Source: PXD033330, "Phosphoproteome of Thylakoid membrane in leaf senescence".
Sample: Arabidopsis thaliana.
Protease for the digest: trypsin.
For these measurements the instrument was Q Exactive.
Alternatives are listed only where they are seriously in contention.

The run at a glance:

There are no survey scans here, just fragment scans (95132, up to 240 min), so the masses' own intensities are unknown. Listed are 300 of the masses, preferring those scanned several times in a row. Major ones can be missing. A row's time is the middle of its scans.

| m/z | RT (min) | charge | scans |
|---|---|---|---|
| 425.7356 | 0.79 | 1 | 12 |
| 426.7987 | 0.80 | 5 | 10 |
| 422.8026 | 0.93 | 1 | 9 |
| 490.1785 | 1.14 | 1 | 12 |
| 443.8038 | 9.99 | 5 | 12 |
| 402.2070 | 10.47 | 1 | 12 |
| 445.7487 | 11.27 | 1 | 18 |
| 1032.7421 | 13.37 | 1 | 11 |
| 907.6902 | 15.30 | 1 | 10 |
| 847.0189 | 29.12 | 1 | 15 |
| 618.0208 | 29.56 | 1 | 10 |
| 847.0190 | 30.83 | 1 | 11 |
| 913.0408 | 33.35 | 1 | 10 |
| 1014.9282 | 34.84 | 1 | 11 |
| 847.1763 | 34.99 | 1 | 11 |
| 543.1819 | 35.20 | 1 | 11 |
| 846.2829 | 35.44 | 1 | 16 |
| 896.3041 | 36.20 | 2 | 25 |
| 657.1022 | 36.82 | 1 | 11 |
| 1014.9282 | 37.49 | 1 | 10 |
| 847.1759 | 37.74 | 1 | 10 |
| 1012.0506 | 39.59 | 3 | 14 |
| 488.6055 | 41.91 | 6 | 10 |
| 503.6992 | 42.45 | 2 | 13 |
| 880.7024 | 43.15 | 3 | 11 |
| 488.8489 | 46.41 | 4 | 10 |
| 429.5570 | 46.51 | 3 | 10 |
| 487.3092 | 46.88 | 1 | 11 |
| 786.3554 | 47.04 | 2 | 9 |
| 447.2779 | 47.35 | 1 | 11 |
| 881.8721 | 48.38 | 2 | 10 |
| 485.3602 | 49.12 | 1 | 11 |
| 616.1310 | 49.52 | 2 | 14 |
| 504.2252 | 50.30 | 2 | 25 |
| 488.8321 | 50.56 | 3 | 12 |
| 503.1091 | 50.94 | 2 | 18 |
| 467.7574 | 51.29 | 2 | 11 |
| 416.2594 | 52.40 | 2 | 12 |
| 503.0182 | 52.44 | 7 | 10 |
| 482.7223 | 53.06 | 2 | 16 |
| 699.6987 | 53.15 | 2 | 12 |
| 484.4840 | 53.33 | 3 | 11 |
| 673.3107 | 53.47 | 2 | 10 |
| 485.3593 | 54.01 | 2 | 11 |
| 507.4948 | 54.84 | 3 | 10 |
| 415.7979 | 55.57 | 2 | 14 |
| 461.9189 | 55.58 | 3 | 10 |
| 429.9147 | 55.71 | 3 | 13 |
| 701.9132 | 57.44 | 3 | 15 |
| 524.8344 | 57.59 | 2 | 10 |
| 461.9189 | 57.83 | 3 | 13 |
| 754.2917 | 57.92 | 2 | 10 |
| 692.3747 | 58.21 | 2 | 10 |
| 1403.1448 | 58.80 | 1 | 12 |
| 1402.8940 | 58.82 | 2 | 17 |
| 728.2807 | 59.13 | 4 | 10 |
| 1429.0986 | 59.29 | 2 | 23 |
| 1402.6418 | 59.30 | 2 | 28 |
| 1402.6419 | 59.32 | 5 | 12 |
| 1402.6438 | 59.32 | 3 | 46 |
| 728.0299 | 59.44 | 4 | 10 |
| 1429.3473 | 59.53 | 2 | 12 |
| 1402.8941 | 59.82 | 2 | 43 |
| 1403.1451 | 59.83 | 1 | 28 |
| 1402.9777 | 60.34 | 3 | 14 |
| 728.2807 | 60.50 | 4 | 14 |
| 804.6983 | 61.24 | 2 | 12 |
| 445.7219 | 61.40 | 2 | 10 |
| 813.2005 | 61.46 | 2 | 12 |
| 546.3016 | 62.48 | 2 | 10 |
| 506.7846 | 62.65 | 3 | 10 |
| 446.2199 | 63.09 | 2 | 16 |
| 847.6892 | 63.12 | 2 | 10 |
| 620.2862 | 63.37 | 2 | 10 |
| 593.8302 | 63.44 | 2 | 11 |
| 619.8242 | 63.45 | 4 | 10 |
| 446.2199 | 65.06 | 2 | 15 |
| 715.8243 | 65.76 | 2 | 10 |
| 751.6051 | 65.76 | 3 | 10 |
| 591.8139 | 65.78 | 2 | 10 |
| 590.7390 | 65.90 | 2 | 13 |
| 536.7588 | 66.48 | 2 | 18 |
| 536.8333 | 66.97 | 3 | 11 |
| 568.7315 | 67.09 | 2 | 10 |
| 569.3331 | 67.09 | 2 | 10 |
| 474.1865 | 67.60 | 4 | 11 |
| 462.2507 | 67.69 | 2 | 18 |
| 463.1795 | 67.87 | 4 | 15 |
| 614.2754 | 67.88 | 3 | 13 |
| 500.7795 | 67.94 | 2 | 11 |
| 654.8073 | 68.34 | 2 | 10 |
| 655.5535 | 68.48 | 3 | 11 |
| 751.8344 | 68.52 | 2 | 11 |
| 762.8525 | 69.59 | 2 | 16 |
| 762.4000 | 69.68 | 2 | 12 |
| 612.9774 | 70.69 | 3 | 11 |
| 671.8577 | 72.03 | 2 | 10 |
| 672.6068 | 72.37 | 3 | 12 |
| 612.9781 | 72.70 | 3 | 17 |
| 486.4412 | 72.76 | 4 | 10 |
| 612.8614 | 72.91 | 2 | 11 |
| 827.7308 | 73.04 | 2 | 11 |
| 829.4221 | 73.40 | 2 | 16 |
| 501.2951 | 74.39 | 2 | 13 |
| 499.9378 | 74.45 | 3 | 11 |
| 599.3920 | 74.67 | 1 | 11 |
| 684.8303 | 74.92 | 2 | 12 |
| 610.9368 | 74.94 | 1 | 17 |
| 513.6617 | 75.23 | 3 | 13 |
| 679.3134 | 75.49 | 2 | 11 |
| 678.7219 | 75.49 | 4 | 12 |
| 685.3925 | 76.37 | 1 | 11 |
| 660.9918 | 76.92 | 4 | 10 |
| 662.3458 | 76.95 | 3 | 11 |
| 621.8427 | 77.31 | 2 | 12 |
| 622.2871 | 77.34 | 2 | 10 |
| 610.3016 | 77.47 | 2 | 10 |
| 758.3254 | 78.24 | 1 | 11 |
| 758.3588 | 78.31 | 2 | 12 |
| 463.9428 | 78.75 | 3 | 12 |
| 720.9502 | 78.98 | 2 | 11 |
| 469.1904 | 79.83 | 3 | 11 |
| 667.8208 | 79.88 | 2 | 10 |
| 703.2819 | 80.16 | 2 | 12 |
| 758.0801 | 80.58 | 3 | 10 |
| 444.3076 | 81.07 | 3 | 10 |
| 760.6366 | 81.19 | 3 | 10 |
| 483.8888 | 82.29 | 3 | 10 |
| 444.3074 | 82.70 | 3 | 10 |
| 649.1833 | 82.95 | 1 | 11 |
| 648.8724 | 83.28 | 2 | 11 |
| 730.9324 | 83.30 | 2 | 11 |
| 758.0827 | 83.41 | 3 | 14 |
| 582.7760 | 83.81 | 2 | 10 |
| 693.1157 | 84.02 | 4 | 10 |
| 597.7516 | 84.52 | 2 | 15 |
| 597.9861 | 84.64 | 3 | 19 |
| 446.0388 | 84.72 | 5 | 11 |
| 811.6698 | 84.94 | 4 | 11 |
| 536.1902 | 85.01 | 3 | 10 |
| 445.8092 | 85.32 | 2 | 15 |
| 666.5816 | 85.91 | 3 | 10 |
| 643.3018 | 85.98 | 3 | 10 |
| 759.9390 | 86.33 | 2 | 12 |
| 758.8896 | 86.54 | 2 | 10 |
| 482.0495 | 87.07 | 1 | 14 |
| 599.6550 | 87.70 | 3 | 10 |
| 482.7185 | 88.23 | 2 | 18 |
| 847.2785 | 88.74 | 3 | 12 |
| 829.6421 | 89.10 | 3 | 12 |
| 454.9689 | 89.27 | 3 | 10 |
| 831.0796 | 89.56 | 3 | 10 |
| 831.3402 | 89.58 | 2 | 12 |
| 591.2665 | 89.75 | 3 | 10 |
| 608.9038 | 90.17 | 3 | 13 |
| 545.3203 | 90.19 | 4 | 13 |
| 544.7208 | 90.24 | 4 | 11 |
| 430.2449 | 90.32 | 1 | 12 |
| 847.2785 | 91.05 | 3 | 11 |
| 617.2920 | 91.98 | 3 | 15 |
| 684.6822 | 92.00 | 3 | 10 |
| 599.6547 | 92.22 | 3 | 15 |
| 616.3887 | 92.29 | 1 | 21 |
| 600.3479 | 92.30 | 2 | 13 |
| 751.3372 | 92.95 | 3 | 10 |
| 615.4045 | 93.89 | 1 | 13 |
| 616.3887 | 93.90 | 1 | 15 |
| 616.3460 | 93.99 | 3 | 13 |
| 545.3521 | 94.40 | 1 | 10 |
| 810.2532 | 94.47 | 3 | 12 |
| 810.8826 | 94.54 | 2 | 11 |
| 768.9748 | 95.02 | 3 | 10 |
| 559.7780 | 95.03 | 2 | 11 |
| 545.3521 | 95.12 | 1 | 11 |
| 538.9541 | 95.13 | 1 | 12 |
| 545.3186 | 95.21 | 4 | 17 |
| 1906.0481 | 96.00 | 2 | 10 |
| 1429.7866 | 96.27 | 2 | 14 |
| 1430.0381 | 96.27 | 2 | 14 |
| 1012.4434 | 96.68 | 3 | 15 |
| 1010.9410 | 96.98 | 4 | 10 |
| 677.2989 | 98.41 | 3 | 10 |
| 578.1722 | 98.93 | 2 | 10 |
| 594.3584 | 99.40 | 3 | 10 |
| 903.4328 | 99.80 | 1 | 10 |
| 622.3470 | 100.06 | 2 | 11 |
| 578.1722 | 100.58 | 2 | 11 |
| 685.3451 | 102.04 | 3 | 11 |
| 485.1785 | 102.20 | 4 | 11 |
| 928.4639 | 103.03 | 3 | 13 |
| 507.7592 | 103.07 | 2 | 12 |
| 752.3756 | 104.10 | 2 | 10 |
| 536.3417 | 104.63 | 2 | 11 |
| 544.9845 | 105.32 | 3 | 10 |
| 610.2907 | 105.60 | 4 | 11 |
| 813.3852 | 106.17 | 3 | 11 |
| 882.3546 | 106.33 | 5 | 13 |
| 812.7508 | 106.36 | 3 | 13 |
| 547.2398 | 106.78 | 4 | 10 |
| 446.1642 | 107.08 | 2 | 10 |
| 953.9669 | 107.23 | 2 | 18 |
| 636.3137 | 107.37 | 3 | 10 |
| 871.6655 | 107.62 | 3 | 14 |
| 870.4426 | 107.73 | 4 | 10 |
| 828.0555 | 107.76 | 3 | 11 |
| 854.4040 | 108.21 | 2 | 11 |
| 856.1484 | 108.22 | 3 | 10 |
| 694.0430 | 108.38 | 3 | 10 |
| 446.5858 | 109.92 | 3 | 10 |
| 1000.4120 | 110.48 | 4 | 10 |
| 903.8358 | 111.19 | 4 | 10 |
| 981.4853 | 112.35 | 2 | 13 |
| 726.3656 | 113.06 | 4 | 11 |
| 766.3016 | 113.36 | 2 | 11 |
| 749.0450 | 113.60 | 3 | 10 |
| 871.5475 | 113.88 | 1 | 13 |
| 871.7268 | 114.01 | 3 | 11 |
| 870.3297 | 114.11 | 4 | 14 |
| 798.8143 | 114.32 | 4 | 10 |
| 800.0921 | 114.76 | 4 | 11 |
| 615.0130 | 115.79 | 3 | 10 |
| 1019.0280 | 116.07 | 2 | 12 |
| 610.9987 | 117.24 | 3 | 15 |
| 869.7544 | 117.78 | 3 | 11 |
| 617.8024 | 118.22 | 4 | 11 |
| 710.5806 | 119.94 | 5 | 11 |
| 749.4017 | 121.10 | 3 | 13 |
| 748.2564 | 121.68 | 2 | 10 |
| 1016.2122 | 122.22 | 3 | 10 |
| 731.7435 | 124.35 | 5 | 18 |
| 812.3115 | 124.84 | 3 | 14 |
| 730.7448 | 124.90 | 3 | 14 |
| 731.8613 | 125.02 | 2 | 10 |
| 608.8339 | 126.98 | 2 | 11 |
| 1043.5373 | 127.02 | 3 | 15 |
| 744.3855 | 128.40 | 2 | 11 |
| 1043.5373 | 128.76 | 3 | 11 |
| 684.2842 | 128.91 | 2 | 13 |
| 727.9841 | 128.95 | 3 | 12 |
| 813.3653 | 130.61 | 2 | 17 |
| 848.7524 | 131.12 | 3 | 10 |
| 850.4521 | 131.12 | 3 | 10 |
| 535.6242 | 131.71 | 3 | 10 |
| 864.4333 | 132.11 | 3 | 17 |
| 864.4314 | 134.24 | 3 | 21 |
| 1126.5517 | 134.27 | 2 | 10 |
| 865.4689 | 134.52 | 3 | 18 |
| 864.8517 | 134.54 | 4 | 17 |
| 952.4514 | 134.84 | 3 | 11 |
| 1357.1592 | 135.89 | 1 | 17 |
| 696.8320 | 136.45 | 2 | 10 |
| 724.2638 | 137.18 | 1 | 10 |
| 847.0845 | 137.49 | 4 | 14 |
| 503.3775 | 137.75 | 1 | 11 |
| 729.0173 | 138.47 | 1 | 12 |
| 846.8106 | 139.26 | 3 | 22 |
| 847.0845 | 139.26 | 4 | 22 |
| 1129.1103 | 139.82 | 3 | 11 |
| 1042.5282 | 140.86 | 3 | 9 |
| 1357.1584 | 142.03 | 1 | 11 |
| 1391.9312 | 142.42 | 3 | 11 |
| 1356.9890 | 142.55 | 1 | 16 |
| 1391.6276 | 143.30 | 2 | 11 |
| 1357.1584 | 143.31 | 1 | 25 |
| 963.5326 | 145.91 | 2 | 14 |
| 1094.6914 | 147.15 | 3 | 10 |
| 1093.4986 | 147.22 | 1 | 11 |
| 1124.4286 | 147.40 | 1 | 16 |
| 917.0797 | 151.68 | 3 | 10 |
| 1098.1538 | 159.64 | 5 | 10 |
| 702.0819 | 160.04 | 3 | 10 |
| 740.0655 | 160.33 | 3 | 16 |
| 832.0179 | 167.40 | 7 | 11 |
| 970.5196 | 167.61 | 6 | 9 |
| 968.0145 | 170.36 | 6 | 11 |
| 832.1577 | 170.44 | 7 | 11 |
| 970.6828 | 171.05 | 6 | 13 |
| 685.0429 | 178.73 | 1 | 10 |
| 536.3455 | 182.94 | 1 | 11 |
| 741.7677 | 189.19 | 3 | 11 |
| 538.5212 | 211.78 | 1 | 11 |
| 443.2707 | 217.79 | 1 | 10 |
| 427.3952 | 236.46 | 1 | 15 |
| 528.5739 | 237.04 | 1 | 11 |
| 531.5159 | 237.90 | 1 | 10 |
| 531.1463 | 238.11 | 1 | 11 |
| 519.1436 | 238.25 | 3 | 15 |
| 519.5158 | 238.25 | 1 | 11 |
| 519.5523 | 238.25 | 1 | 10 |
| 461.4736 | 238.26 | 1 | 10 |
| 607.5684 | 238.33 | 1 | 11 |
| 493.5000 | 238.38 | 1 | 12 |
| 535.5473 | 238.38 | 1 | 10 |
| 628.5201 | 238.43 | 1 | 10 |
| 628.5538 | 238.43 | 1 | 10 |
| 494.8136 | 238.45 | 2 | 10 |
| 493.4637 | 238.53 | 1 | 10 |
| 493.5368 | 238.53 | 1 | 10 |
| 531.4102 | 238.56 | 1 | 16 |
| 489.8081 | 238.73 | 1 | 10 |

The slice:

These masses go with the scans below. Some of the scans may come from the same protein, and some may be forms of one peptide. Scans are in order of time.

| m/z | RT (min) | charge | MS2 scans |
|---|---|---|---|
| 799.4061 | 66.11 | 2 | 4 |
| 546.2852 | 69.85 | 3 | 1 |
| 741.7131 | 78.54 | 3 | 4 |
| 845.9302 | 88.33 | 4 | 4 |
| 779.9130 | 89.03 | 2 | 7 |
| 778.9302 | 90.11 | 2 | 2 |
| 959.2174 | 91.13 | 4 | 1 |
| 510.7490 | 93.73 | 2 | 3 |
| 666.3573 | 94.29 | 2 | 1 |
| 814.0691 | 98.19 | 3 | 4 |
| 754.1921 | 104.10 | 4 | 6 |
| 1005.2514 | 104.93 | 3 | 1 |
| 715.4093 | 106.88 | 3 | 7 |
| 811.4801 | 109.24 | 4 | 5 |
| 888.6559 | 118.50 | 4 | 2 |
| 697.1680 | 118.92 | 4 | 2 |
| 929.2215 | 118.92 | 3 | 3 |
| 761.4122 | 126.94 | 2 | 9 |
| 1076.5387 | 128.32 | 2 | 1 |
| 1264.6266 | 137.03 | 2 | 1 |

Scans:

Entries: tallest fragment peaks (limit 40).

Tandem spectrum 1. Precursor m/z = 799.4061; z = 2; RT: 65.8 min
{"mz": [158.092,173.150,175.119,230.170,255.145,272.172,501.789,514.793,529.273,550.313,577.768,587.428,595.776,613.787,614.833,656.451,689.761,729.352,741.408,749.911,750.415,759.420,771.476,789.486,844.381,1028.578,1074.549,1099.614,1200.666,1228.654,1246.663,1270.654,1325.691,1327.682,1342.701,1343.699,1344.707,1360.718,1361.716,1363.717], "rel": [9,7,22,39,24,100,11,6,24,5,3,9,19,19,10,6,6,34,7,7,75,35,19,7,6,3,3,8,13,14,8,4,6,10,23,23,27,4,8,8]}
Ions assigned:
175.12	y1 +R
272.17	y2 +P
529.27	y5 +GAE
729.35	y7 +AE
844.38	y8 +D
587.43	b1 +[TMT6plex]-K[TMT6plex]
158.09	y1-NH3
255.15	y2-NH3
656.45	b2-H3PO4
771.48	b3-H3PO4
1028.58	b6-H3PO4
514.79	b6-H3PO4^2
1099.61	b7-H3PO4
550.31	b7-H3PO4^2
1228.65	b8-H3PO4
614.83	b8-H3PO4^2
750.42	precursor-H3PO4^2
230.17	intact tag
Ranked matches:
1) [TMT6plex]-K[TMT6plex]S[Phospho]DAEGAEPR (very strong)

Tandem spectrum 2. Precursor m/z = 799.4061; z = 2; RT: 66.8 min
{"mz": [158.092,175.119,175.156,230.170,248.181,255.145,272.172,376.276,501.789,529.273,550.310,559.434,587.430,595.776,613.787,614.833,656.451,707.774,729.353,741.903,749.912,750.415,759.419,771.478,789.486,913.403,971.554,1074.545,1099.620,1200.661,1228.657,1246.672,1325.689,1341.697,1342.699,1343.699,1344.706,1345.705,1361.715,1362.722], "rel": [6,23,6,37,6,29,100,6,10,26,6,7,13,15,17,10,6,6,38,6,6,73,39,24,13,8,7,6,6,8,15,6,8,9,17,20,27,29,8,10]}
The same precursor as scan 1. The peaks in common include scan 1's b1, y1, y2, y5 and y7.
Ions assigned:
175.12	y1 +R
272.17	y2 +P
529.27	y5 +GAE
729.35	y7 +AE
587.43	b1 +[TMT6plex]-K[TMT6plex]
158.09	y1-NH3
255.15	y2-NH3
913.40	y9-H3PO4
656.45	b2-H3PO4
771.48	b3-H3PO4
971.55	b5-H3PO4
1099.62	b7-H3PO4
550.31	b7-H3PO4^2
1228.66	b8-H3PO4
614.83	b8-H3PO4^2
559.43	a1
750.42	precursor-H3PO4^2
230.17	intact tag
Ranked matches:
1) [TMT6plex]-K[TMT6plex]S[Phospho]DAEGAEPR (very strong)

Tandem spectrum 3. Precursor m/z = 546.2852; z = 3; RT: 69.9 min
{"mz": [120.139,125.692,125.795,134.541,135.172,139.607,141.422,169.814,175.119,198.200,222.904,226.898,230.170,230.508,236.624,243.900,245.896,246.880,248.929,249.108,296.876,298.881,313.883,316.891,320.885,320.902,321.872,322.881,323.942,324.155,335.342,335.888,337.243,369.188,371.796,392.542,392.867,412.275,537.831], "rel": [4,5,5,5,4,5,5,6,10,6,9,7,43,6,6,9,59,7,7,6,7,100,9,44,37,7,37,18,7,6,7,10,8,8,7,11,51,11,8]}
Ions assigned: -
Ranked matches: no peptide assigned

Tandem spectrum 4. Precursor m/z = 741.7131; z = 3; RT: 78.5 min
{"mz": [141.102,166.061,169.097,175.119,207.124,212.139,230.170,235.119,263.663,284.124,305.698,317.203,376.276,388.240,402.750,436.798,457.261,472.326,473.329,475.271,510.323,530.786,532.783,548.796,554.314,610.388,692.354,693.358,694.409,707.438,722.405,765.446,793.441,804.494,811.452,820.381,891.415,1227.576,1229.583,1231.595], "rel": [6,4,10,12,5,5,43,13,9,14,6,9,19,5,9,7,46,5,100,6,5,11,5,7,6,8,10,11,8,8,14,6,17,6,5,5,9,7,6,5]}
Ions assigned:
376.28	y1 +K[TMT6plex]
473.33	y2 +P
610.39	y3 +H
305.70	y3^2
707.44	y4 +P
804.49	y5 +P
402.75	y5^2
317.20	b1 +[TMT6plex]-S
388.24	b2 +A
820.38	b6
891.42	b7 +A
457.26	b3-H3PO4
554.31	b4-H3PO4
722.41	b6-H3PO4
793.44	b7-H3PO4
141.10	internal PA-CO
169.10	internal PA
207.12	internal PH-CO
235.12	internal PH
284.12	internal PAD
230.17	intact tag
Ranked matches:
1) [TMT6plex]-SAS[Phospho]PPAAPADSSAPPHPK[TMT6plex] (very strong)

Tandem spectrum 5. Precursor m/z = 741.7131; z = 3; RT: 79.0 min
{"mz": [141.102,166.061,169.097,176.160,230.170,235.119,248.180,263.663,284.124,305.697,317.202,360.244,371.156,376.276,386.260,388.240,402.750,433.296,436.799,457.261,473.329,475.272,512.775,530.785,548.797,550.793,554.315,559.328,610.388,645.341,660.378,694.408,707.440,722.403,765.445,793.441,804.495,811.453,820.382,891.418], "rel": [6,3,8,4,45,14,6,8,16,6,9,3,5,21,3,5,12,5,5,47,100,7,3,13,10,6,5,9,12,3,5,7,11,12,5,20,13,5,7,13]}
The same precursor as scan 4 and at about the same time. Recurring here: that scan's b7, y1, y2, y3, y3^2, y4, y5 and y5^2.
Ions assigned:
376.28	y1 +K[TMT6plex]
473.33	y2 +P
610.39	y3 +H
305.70	y3^2
707.44	y4 +P
804.50	y5 +P
402.75	y5^2
317.20	b1 +[TMT6plex]-S
388.24	b2 +A
820.38	b6
891.42	b7 +A
457.26	b3-H3PO4
554.32	b4-H3PO4
722.40	b6-H3PO4
793.44	b7-H3PO4
360.24	a2
141.10	internal PA-CO
169.10	internal PA
235.12	internal PH
284.12	internal PAD
371.16	internal PADS
230.17	intact tag
Ranked matches:
1) [TMT6plex]-SAS[Phospho]PPAAPADSSAPPHPK[TMT6plex] (very strong)

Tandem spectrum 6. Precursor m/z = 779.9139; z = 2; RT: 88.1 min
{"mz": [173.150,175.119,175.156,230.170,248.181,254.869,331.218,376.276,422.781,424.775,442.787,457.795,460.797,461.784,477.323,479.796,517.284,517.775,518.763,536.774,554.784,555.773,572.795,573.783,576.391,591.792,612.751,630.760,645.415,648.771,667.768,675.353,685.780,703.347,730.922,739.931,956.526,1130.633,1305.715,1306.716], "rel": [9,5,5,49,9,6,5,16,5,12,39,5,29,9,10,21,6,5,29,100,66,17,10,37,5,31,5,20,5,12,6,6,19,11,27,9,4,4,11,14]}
Ions assigned:
376.28	y1 +K[TMT6plex]
477.32	y2 +T
576.39	y3 +V
331.22	b1 +[TMT6plex]-T
517.28	b3 +GE
703.35	b5 +GE
645.42	y4-H3PO4
1130.63	y9-H3PO4
675.35	a5
730.92	precursor-H3PO4^2
230.17	intact tag
Ranked matches:
1) [TMT6plex]-TGEGEIS[Phospho]VTK[TMT6plex] (strong)

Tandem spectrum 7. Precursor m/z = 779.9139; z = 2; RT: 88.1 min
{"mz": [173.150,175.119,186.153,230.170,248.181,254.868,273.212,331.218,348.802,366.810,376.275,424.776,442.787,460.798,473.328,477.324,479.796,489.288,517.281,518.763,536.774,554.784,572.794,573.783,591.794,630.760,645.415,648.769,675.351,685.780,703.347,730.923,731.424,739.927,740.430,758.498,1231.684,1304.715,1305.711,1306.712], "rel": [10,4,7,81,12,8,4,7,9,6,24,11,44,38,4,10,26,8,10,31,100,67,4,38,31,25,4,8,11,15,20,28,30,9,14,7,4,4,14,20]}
Same precursor as scan 6 and at about the same time. The peaks in common include that scan's b1, b3, b5, y1 and y2.
Ions assigned:
376.28	y1 +K[TMT6plex]
477.32	y2 +T
331.22	b1 +[TMT6plex]-T
517.28	b3 +GE
703.35	b5 +GE
645.42	y4-H3PO4
758.50	y5-H3PO4
489.29	a3
675.35	a5
730.92	precursor-H3PO4^2
230.17	intact tag
731.42	precursor-H3PO4^2 iso1
Ranked matches:
1) [TMT6plex]-TGEGEIS[Phospho]VTK[TMT6plex] (strong)

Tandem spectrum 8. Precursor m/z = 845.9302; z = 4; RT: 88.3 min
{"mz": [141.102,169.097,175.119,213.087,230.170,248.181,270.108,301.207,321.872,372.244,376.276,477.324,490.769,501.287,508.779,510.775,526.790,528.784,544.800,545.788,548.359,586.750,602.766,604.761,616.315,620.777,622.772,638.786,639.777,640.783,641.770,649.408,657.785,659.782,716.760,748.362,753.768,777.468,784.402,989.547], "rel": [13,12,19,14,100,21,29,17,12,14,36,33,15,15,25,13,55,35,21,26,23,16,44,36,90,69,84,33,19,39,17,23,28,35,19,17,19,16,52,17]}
Ions assigned:
376.28	y1 +K[TMT6plex]
477.32	y2 +T
548.36	y3 +A
649.41	y4 +T
777.47	y6 +GA
989.55	y8 +PD
301.21	b1 +[TMT6plex]-A
372.24	b2 +A
501.29	b3 +E
616.32	b4 +D
784.40	b6 +PA
270.11	internal PDG
230.17	intact tag
Ranked matches:
1) [TMT6plex]-AAEDPAPASSSSK[TMT6plex]DS[Phospho]PAAAAAPDGATATK[TMT6plex] (weak)
2) [TMT6plex]-AAEDPAPAS[Phospho]SSSK[TMT6plex]DSPAAAAAPDGATATK[TMT6plex] (very weak)
3) [TMT6plex]-AAEDPAPASS[Phospho]SSK[TMT6plex]DSPAAAAAPDGATATK[TMT6plex] (very weak)
4) [TMT6plex]-AAEDPAPASSS[Phospho]SK[TMT6plex]DSPAAAAAPDGATATK[TMT6plex] (very weak)

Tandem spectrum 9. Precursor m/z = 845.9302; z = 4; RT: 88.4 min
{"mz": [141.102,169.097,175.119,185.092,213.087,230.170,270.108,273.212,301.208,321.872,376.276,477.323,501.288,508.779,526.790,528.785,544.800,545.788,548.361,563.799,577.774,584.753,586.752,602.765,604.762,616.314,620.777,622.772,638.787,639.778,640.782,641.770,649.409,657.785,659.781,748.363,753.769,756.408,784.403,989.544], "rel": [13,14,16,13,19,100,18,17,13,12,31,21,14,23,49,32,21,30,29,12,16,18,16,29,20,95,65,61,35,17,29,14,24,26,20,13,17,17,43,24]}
Ions assigned:
376.28	y1 +K[TMT6plex]
477.32	y2 +T
548.36	y3 +A
649.41	y4 +T
989.54	y8
301.21	b1 +[TMT6plex]-A
501.29	b3 +AE
616.31	b4 +D
784.40	b6 +PA
273.21	a1
756.41	a6
270.11	internal PDG
230.17	intact tag
Ranked matches:
1) [TMT6plex]-AAEDPAPASSSSK[TMT6plex]DS[Phospho]PAAAAAPDGATATK[TMT6plex] (weak)
2) [TMT6plex]-AAEDPAPAS[Phospho]SSSK[TMT6plex]DSPAAAAAPDGATATK[TMT6plex] (very weak)
3) [TMT6plex]-AAEDPAPASS[Phospho]SSK[TMT6plex]DSPAAAAAPDGATATK[TMT6plex] (very weak)
4) [TMT6plex]-AAEDPAPASSS[Phospho]SK[TMT6plex]DSPAAAAAPDGATATK[TMT6plex] (very weak)

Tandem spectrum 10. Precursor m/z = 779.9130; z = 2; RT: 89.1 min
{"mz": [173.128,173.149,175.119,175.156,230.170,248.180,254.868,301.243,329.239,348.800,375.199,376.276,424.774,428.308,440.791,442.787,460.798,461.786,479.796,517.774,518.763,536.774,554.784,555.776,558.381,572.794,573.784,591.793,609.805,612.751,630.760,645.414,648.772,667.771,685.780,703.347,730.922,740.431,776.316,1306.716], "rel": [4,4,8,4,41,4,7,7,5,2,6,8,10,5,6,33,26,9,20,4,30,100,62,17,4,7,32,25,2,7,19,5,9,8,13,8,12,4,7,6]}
Ions assigned:
376.28	y1 +K[TMT6plex]
703.35	b5
558.38	y3-H3PO4
645.41	y4-H3PO4
730.92	precursor-H3PO4^2
230.17	intact tag
Ranked matches:
1) [TMT6plex]-TGEGEISVT[Phospho]K[TMT6plex] (weak)
2) [TMT6plex]-TGEGEIS[Phospho]VTK[TMT6plex] (very weak)

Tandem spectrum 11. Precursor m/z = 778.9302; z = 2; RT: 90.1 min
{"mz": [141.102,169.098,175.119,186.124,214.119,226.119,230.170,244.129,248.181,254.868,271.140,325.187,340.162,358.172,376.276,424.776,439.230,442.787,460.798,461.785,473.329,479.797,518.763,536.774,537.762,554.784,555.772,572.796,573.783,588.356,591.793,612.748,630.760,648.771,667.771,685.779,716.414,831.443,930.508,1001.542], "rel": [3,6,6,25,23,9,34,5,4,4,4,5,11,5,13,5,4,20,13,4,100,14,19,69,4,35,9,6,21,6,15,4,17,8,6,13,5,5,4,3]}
Ions assigned:
376.28	y1 +K[TMT6plex]
473.33	y2 +P
588.36	y3 +D
716.41	y4 +Q
831.44	y5 +D
930.51	y6 +V
1001.54	y7 +A
214.12	b2 +NV
271.14	b3 +G
358.17	b4 +S
340.16	b4-H2O
439.23	b5-H2O
186.12	a2
226.12	internal VGS-H2O
244.13	internal VGS
230.17	intact tag
Ranked matches:
1) NVGSVVAVDQDPK[TMT6plex] (very strong)

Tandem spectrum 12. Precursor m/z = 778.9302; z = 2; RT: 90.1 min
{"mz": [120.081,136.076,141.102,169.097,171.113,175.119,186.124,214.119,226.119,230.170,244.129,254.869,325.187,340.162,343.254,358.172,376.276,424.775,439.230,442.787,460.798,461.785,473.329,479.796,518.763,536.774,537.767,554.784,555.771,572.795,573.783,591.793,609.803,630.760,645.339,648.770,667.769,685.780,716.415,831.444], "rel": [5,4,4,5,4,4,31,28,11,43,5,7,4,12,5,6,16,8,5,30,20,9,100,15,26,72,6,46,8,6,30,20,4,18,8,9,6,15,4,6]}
Same precursor as scan 11 and at about the same time. Shared peaks include that scan's b2, b4, y1, y2, y4 and y5.
Ions assigned:
376.28	y1 +K[TMT6plex]
473.33	y2 +P
716.42	y4 +QD
831.44	y5 +D
214.12	b2 +NV
358.17	b4 +GS
340.16	b4-H2O
439.23	b5-H2O
186.12	a2
226.12	internal VGS-H2O
244.13	internal VGS
230.17	intact tag
Ranked matches:
1) NVGSVVAVDQDPK[TMT6plex] (very strong)

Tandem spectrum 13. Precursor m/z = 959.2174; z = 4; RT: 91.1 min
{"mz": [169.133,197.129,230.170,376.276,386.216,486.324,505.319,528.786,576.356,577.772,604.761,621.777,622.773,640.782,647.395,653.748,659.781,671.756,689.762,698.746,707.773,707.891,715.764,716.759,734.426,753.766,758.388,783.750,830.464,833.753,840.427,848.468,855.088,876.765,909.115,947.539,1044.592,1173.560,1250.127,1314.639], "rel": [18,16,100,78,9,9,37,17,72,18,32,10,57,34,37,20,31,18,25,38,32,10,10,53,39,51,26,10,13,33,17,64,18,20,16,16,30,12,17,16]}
Ions assigned:
376.28	y1 +K[TMT6plex]
505.32	y2 +E
576.36	y3 +A
647.40	y4 +A
734.43	y5 +S
848.47	y6 +N
947.54	y7 +V
1044.59	y8 +P
758.39	b5
486.32	a3
230.17	intact tag
Ranked matches:
1) [TMT6plex]-ANVEDK[TMT6plex]TQSIDRS[Phospho]M[Oxidation]EETGDEPVNSAAEK[TMT6plex] (very weak)
2) [TMT6plex]-ANVEDK[TMT6plex]TQSIDRSM[Oxidation]EET[Phospho]GDEPVNSAAEK[TMT6plex] (very weak)
3) [TMT6plex]-ANVEDK[TMT6plex]TQS[Phospho]IDRSM[Oxidation]EETGDEPVNSAAEK[TMT6plex] (very weak)
4) [TMT6plex]-ANVEDK[TMT6plex]T[Phospho]QSIDRSM[Oxidation]EETGDEPVNSAAEK[TMT6plex] (very weak)

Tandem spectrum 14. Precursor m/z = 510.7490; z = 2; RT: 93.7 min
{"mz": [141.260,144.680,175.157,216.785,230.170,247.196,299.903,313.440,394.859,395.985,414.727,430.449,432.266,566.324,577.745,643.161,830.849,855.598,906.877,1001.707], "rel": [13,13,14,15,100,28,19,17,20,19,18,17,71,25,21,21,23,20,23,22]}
Ions assigned: -
Ranked matches: no reliable match

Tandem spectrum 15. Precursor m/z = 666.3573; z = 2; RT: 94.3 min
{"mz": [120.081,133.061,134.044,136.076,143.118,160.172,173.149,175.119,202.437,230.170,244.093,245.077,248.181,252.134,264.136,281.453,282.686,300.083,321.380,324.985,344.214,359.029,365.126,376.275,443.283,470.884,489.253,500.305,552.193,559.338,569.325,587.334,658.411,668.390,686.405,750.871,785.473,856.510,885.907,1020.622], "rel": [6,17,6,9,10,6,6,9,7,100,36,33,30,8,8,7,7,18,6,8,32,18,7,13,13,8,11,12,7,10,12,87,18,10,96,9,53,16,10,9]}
Ions assigned:
134.04	y1 +D
344.21	b1 +[TMT6plex]-N
443.28	b2 +V
500.31	b3 +G
587.33	b4 +S
686.41	b5 +V
785.47	b6 +V
856.51	b7 +A
244.09	y2-H2O
245.08	y2-NH3
569.33	b4-H2O
668.39	b5-H2O
559.34	a4
658.41	a5
230.17	intact tag
Ranked matches:
1) [TMT6plex]-NVGSVVAVDQD (very strong)

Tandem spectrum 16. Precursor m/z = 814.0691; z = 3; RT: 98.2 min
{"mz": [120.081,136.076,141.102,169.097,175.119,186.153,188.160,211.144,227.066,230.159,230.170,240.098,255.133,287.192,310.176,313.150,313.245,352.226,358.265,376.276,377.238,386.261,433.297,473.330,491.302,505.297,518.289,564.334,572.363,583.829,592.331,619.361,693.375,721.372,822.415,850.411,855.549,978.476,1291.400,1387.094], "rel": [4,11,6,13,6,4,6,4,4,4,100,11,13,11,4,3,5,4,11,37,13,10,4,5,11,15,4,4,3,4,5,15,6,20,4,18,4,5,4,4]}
Ions assigned:
376.28	y1 +K[TMT6plex]
491.30	y2 +D
619.36	y3 +Q
377.24	b1 +[TMT6plex]-F
505.30	b2 +Q
592.33	b3 +S
721.37	b4 +E
850.41	b5 +E
978.48	b6 +Q
358.27	y1-H2O
564.33	a3
693.38	a4
822.42	a5
120.08	imm F
230.17	intact tag
Ranked matches:
1) [TMT6plex]-FQSEEQQQTEDELQDK[TMT6plex] (very strong)

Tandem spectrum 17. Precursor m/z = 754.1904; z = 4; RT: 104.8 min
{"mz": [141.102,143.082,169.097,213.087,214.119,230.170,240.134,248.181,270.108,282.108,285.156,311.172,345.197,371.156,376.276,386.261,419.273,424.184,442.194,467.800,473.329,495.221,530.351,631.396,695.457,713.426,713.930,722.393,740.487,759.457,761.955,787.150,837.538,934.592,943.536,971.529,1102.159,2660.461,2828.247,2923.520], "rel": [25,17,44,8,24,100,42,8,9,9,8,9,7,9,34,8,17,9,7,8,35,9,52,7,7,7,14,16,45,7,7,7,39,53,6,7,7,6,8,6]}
Ions assigned:
376.28	y1 +K[TMT6plex]
473.33	y2 +P
530.35	y3 +G
740.49	y5 +PI
837.54	y6 +P
419.27	y6^2
934.59	y7 +P
467.80	y7^2
787.15	y17^3
371.16	b4
442.19	b5 +A
282.11	b3-H2O
424.18	b5-H2O
495.22	b6-H2O
141.10	internal PA-CO
143.08	internal AA
169.10	internal PA
213.09	internal PD
214.12	internal AAA
240.13	internal PAA
270.11	internal PDG
285.16	internal AAAA
311.17	internal PAAA
631.40	internal TATK[TMT6plex]
230.17	intact tag
Ranked matches:
1) DSPAAAAAPDGATATK[TMT6plex]PK[TMT6plex]PPPIGPK[TMT6plex] (strong)

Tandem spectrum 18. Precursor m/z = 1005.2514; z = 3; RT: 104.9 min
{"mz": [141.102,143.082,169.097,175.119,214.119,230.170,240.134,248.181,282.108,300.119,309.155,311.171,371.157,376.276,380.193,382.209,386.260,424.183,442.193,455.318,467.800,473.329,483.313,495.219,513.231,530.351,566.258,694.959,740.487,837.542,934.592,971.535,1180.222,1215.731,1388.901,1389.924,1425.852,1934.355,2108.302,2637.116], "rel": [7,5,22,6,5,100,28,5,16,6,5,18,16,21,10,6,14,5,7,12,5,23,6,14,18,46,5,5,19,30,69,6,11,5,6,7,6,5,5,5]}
The same neutral mass as scan 17, at another charge and at about the same time. Shared peaks include scan 17's b5, y1, y2, y3, y5, y6, y7 and y7^2.
Ions assigned:
376.28	y1 +K[TMT6plex]
473.33	y2 +P
530.35	y3 +G
740.49	y5 +PI
837.54	y6 +P
934.59	y7 +P
467.80	y7^2
1388.90	y9 +PK[TMT6plex]
694.96	y9^2
1180.22	y17^2
1215.73	y18^2 +A
300.12	b3 +DSP
371.16	b4 +A
442.19	b5 +A
513.23	b6 +A
455.32	y2-H2O
282.11	b3-H2O
424.18	b5-H2O
495.22	b6-H2O
566.26	b7-H2O
141.10	internal PA-CO
143.08	internal AA
169.10	internal PA
214.12	internal AAA
240.13	internal PAA
311.17	internal PAAA
382.21	internal PAAAA
230.17	intact tag
Ranked matches:
1) DSPAAAAAPDGATATK[TMT6plex]PK[TMT6plex]PPPIGPK[TMT6plex] (very strong)

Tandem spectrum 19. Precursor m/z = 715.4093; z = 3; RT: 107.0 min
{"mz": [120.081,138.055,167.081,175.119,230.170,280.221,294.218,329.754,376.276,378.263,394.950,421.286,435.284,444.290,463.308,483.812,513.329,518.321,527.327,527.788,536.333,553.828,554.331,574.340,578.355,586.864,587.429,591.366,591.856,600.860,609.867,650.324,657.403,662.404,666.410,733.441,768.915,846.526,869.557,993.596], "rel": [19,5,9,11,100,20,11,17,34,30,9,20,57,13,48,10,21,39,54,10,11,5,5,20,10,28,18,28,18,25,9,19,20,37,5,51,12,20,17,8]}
Ions assigned:
376.28	y1 +K[TMT6plex]
463.31	y2 +S
591.37	y3 +Q
662.40	y4 +A
733.44	y5 +A
846.53	y6 +I
993.60	y7 +F
587.43	b1 +[TMT6plex]-K[TMT6plex]
294.22	b1^2
574.34	y3-NH3
378.26	b3-H3PO4^2
869.56	b4-H3PO4
435.28	b4-H3PO4^2
483.81	b5-H3PO4^2
527.33	b6-H3PO4^2
600.86	b7-H3PO4^2
657.40	b8-H3PO4^2
768.92	b10-NH3^2
120.08	imm F
230.17	intact tag
Ranked matches:
1) [TMT6plex]-K[TMT6plex]VS[Phospho]NPSFIAAQSK[TMT6plex] (very strong)

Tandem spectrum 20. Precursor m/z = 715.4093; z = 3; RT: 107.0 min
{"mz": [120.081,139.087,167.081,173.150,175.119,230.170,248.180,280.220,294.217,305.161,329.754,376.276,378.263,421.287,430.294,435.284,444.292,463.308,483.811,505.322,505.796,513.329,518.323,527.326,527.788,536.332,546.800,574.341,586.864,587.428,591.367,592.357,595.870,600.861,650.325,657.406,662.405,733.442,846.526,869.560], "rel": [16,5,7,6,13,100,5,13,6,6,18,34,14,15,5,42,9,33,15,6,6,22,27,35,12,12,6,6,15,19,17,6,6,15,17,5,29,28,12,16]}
The same precursor as scan 19 and at about the same time. The peaks in common include that scan's b1, b1^2, y1, y2, y3, y4, y5 and y6.
Ions assigned:
376.28	y1 +K[TMT6plex]
463.31	y2 +S
591.37	y3 +Q
662.41	y4 +A
733.44	y5 +A
846.53	y6 +I
587.43	b1 +[TMT6plex]-K[TMT6plex]
294.22	b1^2
574.34	y3-NH3
378.26	b3-H3PO4^2
869.56	b4-H3PO4
435.28	b4-H3PO4^2
483.81	b5-H3PO4^2
527.33	b6-H3PO4^2
600.86	b7-H3PO4^2
657.41	b8-H3PO4^2
120.08	imm F
230.17	intact tag
Ranked matches:
1) [TMT6plex]-K[TMT6plex]VS[Phospho]NPSFIAAQSK[TMT6plex] (very strong)

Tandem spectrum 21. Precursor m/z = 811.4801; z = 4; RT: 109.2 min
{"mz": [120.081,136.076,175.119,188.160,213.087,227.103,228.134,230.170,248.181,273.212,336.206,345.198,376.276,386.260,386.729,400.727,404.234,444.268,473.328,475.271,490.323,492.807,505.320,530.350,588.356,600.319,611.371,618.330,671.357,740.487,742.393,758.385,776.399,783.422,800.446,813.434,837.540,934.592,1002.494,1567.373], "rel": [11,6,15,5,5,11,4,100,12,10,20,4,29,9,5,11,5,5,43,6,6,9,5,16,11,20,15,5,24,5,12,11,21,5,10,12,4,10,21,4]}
Relative to scan 17, the neutral mass is about 229.16 Da heavier. The peaks in common include that scan's y1, y2, y3, y5, y6 and y7. Shifted by that mass: scan 17's b4 to 600.32, b5 to 671.36.
Ions assigned:
376.28	y1 +K[TMT6plex]
473.33	y2 +P
530.35	y3 +G
740.49	y5 +PI
837.54	y6 +P
934.59	y7 +P
345.20	b1 +[TMT6plex]-D
600.32	b4 +SPA
671.36	b5 +A
742.39	b6 +A
813.43	b7 +A
404.23	a2
230.17	intact tag
Ranked matches:
1) [TMT6plex]-DSPAAAAAPDGATATK[TMT6plex]PK[TMT6plex]PPPIGPK[TMT6plex] (strong)

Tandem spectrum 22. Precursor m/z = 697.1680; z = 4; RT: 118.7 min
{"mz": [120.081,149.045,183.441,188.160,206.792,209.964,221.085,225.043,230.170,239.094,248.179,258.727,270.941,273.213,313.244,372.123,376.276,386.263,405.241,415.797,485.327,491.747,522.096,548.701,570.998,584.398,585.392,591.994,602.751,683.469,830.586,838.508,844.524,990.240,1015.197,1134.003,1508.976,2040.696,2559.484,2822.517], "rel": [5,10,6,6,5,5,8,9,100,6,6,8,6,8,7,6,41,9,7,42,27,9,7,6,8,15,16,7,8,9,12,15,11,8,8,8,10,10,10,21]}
Ions assigned:
376.28	y1 +K[TMT6plex]
830.59	y3 +PK[TMT6plex]
415.80	y3^2
485.33	b3 +[TMT6plex]-ALA
584.40	b4 +V
683.47	b5 +V
585.39	b7^2 +EK[TMT6plex]
273.21	a1
230.17	intact tag
Ranked matches:
1) [TMT6plex]-ALAVVEK[TMT6plex]PIEEHT[Phospho]PK[TMT6plex]K[TMT6plex] (strong)

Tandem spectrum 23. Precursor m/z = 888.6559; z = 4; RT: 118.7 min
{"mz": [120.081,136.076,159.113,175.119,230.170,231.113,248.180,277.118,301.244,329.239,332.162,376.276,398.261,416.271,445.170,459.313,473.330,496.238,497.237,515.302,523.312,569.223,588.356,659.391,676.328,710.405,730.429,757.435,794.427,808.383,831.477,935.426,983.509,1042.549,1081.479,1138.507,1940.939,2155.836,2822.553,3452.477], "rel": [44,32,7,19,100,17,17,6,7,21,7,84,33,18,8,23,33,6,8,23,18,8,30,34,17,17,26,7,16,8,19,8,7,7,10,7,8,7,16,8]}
Ions assigned:
376.28	y1 +K[TMT6plex]
523.31	y2 +M[Oxidation]
794.43	y5 +AAE
1042.55	y7 +FT
329.24	b1 +[TMT6plex]-V
496.24	b2 +S[Phospho]
808.38	b5 +PTN
1081.48	b8 +SGE
1138.51	b9 +G
459.31	y2-CH4SO
588.36	y3-CH4SO
659.39	y4-CH4SO
730.43	y5-CH4SO
831.48	y6-CH4SO
398.26	b2-H3PO4
676.33	b4-H2O
710.41	b5-H3PO4
983.51	b8-H3PO4
301.24	a1
277.12	internal EF
120.08	imm F
136.08	imm Y
230.17	intact tag
Ranked matches:
1) [TMT6plex]-VS[Phospho]PTNSGEGNSSAYSVEFGNSEFTAAEM[Oxidation]K[TMT6plex] (strong)

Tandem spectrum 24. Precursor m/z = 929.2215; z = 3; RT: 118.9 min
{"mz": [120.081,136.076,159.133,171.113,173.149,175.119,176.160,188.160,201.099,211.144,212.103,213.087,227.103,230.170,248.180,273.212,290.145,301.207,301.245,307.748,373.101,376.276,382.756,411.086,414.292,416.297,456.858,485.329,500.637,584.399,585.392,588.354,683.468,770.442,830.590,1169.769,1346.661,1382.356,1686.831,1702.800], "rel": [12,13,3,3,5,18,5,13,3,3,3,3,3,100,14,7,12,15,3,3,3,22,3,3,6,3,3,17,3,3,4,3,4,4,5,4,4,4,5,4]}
Same neutral mass as scan 22, in a different charge state and at about the same time. Shared peaks include that scan's b3, b4, b5, b7^2, y1 and y3.
Ions assigned:
376.28	y1 +K[TMT6plex]
830.59	y3 +PK[TMT6plex]
301.21	b1 +[TMT6plex]-A
414.29	b2 +L
485.33	b3 +A
584.40	b4 +V
683.47	b5 +V
1169.77	b7 +EK[TMT6plex]
585.39	b7^2
273.21	a1
230.17	intact tag
Ranked matches:
1) [TMT6plex]-ALAVVEK[TMT6plex]PIEEHT[Phospho]PK[TMT6plex]K[TMT6plex] (very strong)

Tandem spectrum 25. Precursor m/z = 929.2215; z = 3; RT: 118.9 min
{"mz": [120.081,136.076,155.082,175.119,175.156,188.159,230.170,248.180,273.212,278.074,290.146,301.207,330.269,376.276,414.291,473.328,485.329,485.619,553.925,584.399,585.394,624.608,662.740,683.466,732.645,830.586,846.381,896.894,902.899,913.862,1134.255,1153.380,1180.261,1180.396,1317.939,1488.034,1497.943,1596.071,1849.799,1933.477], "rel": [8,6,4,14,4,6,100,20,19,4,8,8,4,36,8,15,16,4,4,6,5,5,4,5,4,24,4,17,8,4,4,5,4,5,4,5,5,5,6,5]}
The same precursor as scan 24 and at about the same time. Shared peaks include that scan's b1, b2, b3, b4, b5, y1 and y3.
Ions assigned:
376.28	y1 +K[TMT6plex]
830.59	y3 +PK[TMT6plex]
301.21	b1 +[TMT6plex]-A
414.29	b2 +L
485.33	b3 +A
584.40	b4 +V
683.47	b5 +V
273.21	a1
230.17	intact tag
Ranked matches:
1) [TMT6plex]-ALAVVEK[TMT6plex]PIEEHT[Phospho]PK[TMT6plex]K[TMT6plex] (very strong)

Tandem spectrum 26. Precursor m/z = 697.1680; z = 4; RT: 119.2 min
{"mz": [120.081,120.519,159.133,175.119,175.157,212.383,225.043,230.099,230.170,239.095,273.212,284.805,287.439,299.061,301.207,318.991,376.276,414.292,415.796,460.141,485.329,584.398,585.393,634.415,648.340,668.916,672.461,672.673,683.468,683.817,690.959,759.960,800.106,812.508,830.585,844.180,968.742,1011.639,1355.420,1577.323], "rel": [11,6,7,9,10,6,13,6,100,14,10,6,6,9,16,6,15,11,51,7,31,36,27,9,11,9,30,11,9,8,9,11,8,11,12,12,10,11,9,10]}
The same precursor as scan 22. Shared peaks include that scan's b3, b4, b5, b7^2, y1, y3 and y3^2.
Ions assigned:
376.28	y1 +K[TMT6plex]
830.59	y3 +PK[TMT6plex]
415.80	y3^2
301.21	b1 +[TMT6plex]-A
414.29	b2 +L
485.33	b3 +A
584.40	b4 +V
683.47	b5 +V
812.51	b6 +E
585.39	b7^2 +K[TMT6plex]
759.96	y9-H3PO4^2
273.21	a1
672.67	precursor-H3PO4^4
230.17	intact tag
Ranked matches:
1) [TMT6plex]-ALAVVEK[TMT6plex]PIEEHT[Phospho]PK[TMT6plex]K[TMT6plex] (very strong)

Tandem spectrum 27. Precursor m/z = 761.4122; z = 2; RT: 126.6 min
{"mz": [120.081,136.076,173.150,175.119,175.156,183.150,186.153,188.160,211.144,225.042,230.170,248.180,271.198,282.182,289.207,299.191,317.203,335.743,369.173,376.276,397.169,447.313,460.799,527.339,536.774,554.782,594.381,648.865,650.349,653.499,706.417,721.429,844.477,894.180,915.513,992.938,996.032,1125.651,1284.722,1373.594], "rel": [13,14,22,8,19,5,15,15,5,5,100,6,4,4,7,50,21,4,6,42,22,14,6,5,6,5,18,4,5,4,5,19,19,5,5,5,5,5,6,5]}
Ions assigned:
376.28	y1 +K[TMT6plex]
447.31	y2 +A
594.38	y3 +F
844.48	y5 +SY
915.51	y6 +A
1125.65	y8 +PL
397.17	b1 +[TMT6plex]-S[Phospho]
369.17	a1
282.18	internal PLA
120.08	imm F
136.08	imm Y
230.17	intact tag
Ranked matches:
1) [TMT6plex]-S[Phospho]PLASYFAK[TMT6plex] (very strong)

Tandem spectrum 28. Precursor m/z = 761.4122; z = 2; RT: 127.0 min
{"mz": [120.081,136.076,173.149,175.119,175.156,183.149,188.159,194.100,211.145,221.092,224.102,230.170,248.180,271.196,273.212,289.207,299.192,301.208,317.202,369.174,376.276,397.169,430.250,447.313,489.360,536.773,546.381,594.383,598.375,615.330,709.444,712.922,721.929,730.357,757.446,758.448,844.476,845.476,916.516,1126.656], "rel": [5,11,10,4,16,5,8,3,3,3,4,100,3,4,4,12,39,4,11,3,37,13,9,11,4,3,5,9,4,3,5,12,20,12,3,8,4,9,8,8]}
Same precursor as scan 27 and at about the same time. Shared peaks include scan 27's b1, y1, y2, y3 and y5.
Ions assigned:
376.28	y1 +K[TMT6plex]
447.31	y2 +A
594.38	y3 +F
757.45	y4 +Y
844.48	y5 +S
397.17	b1 +[TMT6plex]-S[Phospho]
369.17	a1
120.08	imm F
136.08	imm Y
230.17	intact tag
Ranked matches:
1) [TMT6plex]-S[Phospho]PLASYFAK[TMT6plex] (very strong)

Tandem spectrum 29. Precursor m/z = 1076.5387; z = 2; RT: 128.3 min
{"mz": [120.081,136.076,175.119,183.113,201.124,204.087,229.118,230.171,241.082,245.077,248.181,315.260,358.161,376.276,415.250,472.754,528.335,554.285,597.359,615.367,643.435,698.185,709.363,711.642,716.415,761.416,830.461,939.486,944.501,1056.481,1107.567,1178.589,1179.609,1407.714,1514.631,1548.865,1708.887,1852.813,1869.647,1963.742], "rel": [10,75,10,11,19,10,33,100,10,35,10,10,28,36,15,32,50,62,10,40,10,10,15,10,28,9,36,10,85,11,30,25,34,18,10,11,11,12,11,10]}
Ions assigned:
415.25	b2 +[TMT6plex]-AN
528.34	b3 +I
615.37	b4 +S
716.42	b5 +T
830.46	b6 +N
944.50	b7 +N
1107.57	b8 +Y
597.36	b4-H2O
358.16	internal LDE
136.08	imm Y
230.17	intact tag
Ranked matches:
1) [TMT6plex]-ANISTNNYALDEVEEVAA (strong)

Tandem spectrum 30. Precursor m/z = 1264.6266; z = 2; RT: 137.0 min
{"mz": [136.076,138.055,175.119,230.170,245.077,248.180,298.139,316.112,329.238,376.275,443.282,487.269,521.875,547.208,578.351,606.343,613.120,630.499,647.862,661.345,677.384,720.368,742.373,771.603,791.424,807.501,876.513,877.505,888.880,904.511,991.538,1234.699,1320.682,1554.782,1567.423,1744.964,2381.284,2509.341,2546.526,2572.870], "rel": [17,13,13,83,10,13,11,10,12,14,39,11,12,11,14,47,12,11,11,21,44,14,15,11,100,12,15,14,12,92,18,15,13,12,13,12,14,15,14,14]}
Relative to scan 29, this peptide measures about 376.18 Da heavier. Shifted by that mass: scan 29's b2 to 791.42 (b5 here), b3 to 904.51 (b6 here), b4 to 991.54 (b7 here), b7 to 1320.68 (b10 here).
Ions assigned:
329.24	b1 +[TMT6plex]-V
443.28	b2 +N
606.34	b3 +Y
677.38	b4 +A
791.42	b5 +N
904.51	b6 +I
991.54	b7 +S
1320.68	b10 +TNN
1554.78	b12 +YA
578.35	a3
876.51	a6
245.08	internal DE
136.08	imm Y
230.17	intact tag
Ranked matches:
1) [TMT6plex]-VNYANISTNNYALDEVEEVAA (strong)

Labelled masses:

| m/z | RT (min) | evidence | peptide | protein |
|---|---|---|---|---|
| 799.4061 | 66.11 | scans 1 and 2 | [TMT6plex]-K[TMT6plex]S[Phospho]DAEGAEPR | IQD32 |
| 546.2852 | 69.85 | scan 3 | not assigned | - |
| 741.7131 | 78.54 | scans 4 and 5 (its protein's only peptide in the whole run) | [TMT6plex]-SAS[Phospho]PPAAPADSSAPPHPK[TMT6plex] | PEX14 (rests on one peptide) |
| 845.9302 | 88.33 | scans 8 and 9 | [TMT6plex]-AAEDPAPASSSSK[TMT6plex]DS[Phospho]PAAAAAPDGATATK[TMT6plex] (only a guess) | PSAE1, if the peptide is right |
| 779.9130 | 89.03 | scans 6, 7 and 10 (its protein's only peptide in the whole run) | [TMT6plex]-TGEGEIS[Phospho]VTK[TMT6plex] | LYK3 (rests on one peptide) |
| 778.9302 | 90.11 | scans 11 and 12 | NVGSVVAVDQDPK[TMT6plex] | PSAE1 (or a close relative) |
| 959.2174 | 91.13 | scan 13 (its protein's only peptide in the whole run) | [TMT6plex]-ANVEDK[TMT6plex]TQSIDRS[Phospho]M[Oxidation]EETGDEPVNSAAEK[TMT6plex] (site uncertain) | hypothetical protein (A0A7G2E1R0) (rests on one peptide) |
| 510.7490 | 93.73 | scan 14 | not assigned | - |
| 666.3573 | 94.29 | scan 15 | [TMT6plex]-NVGSVVAVDQD | PSAE1 (or a close relative) |
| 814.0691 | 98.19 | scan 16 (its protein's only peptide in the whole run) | [TMT6plex]-FQSEEQQQTEDELQDK[TMT6plex] | CSN2 of Bos taurus, a contaminant (rests on one peptide) |
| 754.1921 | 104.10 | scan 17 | DSPAAAAAPDGATATK[TMT6plex]PK[TMT6plex]PPPIGPK[TMT6plex] | PSAE1 |
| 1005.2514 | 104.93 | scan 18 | DSPAAAAAPDGATATK[TMT6plex]PK[TMT6plex]PPPIGPK[TMT6plex] | PSAE1 |
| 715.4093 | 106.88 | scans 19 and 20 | [TMT6plex]-K[TMT6plex]VS[Phospho]NPSFIAAQSK[TMT6plex] | IQD32 |
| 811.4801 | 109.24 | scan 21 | [TMT6plex]-DSPAAAAAPDGATATK[TMT6plex]PK[TMT6plex]PPPIGPK[TMT6plex] | PSAE1 |
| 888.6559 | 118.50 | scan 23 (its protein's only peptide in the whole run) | [TMT6plex]-VS[Phospho]PTNSGEGNSSAYSVEFGNSEFTAAEM[Oxidation]K[TMT6plex] | BZIP30 (rests on one peptide) |
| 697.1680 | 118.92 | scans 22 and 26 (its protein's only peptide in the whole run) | [TMT6plex]-ALAVVEK[TMT6plex]PIEEHT[Phospho]PK[TMT6plex]K[TMT6plex] | DBP (rests on one peptide) |
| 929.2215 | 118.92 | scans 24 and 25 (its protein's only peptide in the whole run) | [TMT6plex]-ALAVVEK[TMT6plex]PIEEHT[Phospho]PK[TMT6plex]K[TMT6plex] | DBP (rests on one peptide) |
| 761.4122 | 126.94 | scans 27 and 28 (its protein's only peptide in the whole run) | [TMT6plex]-S[Phospho]PLASYFAK[TMT6plex] | hypothetical protein (A0A7G2EBR4) (rests on one peptide) |
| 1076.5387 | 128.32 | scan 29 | [TMT6plex]-ANISTNNYALDEVEEVAA | PSAE1 |
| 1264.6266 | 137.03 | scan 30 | [TMT6plex]-VNYANISTNNYALDEVEEVAA | PSAE1 |

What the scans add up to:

- Scans 1, 2, 19 and 20: 2 peptides of Protein IQ-DOMAIN 32 (IQD32, Q9FXI5). These scans cover residues 457-469 and 543-552 of its 794 residues.
- Scans 11, 12, 15, 17, 18, 21, 29 and 30: 5 peptides of Photosystem I reaction center subunit IV A, chloroplastic (PSAE1, Q9S831). These scans cover residues 58-82, 99-111 and 123-143 of its 143 residues. 2 of the peptides could also come from a close relative. Scans 8 and 9 may belong here too.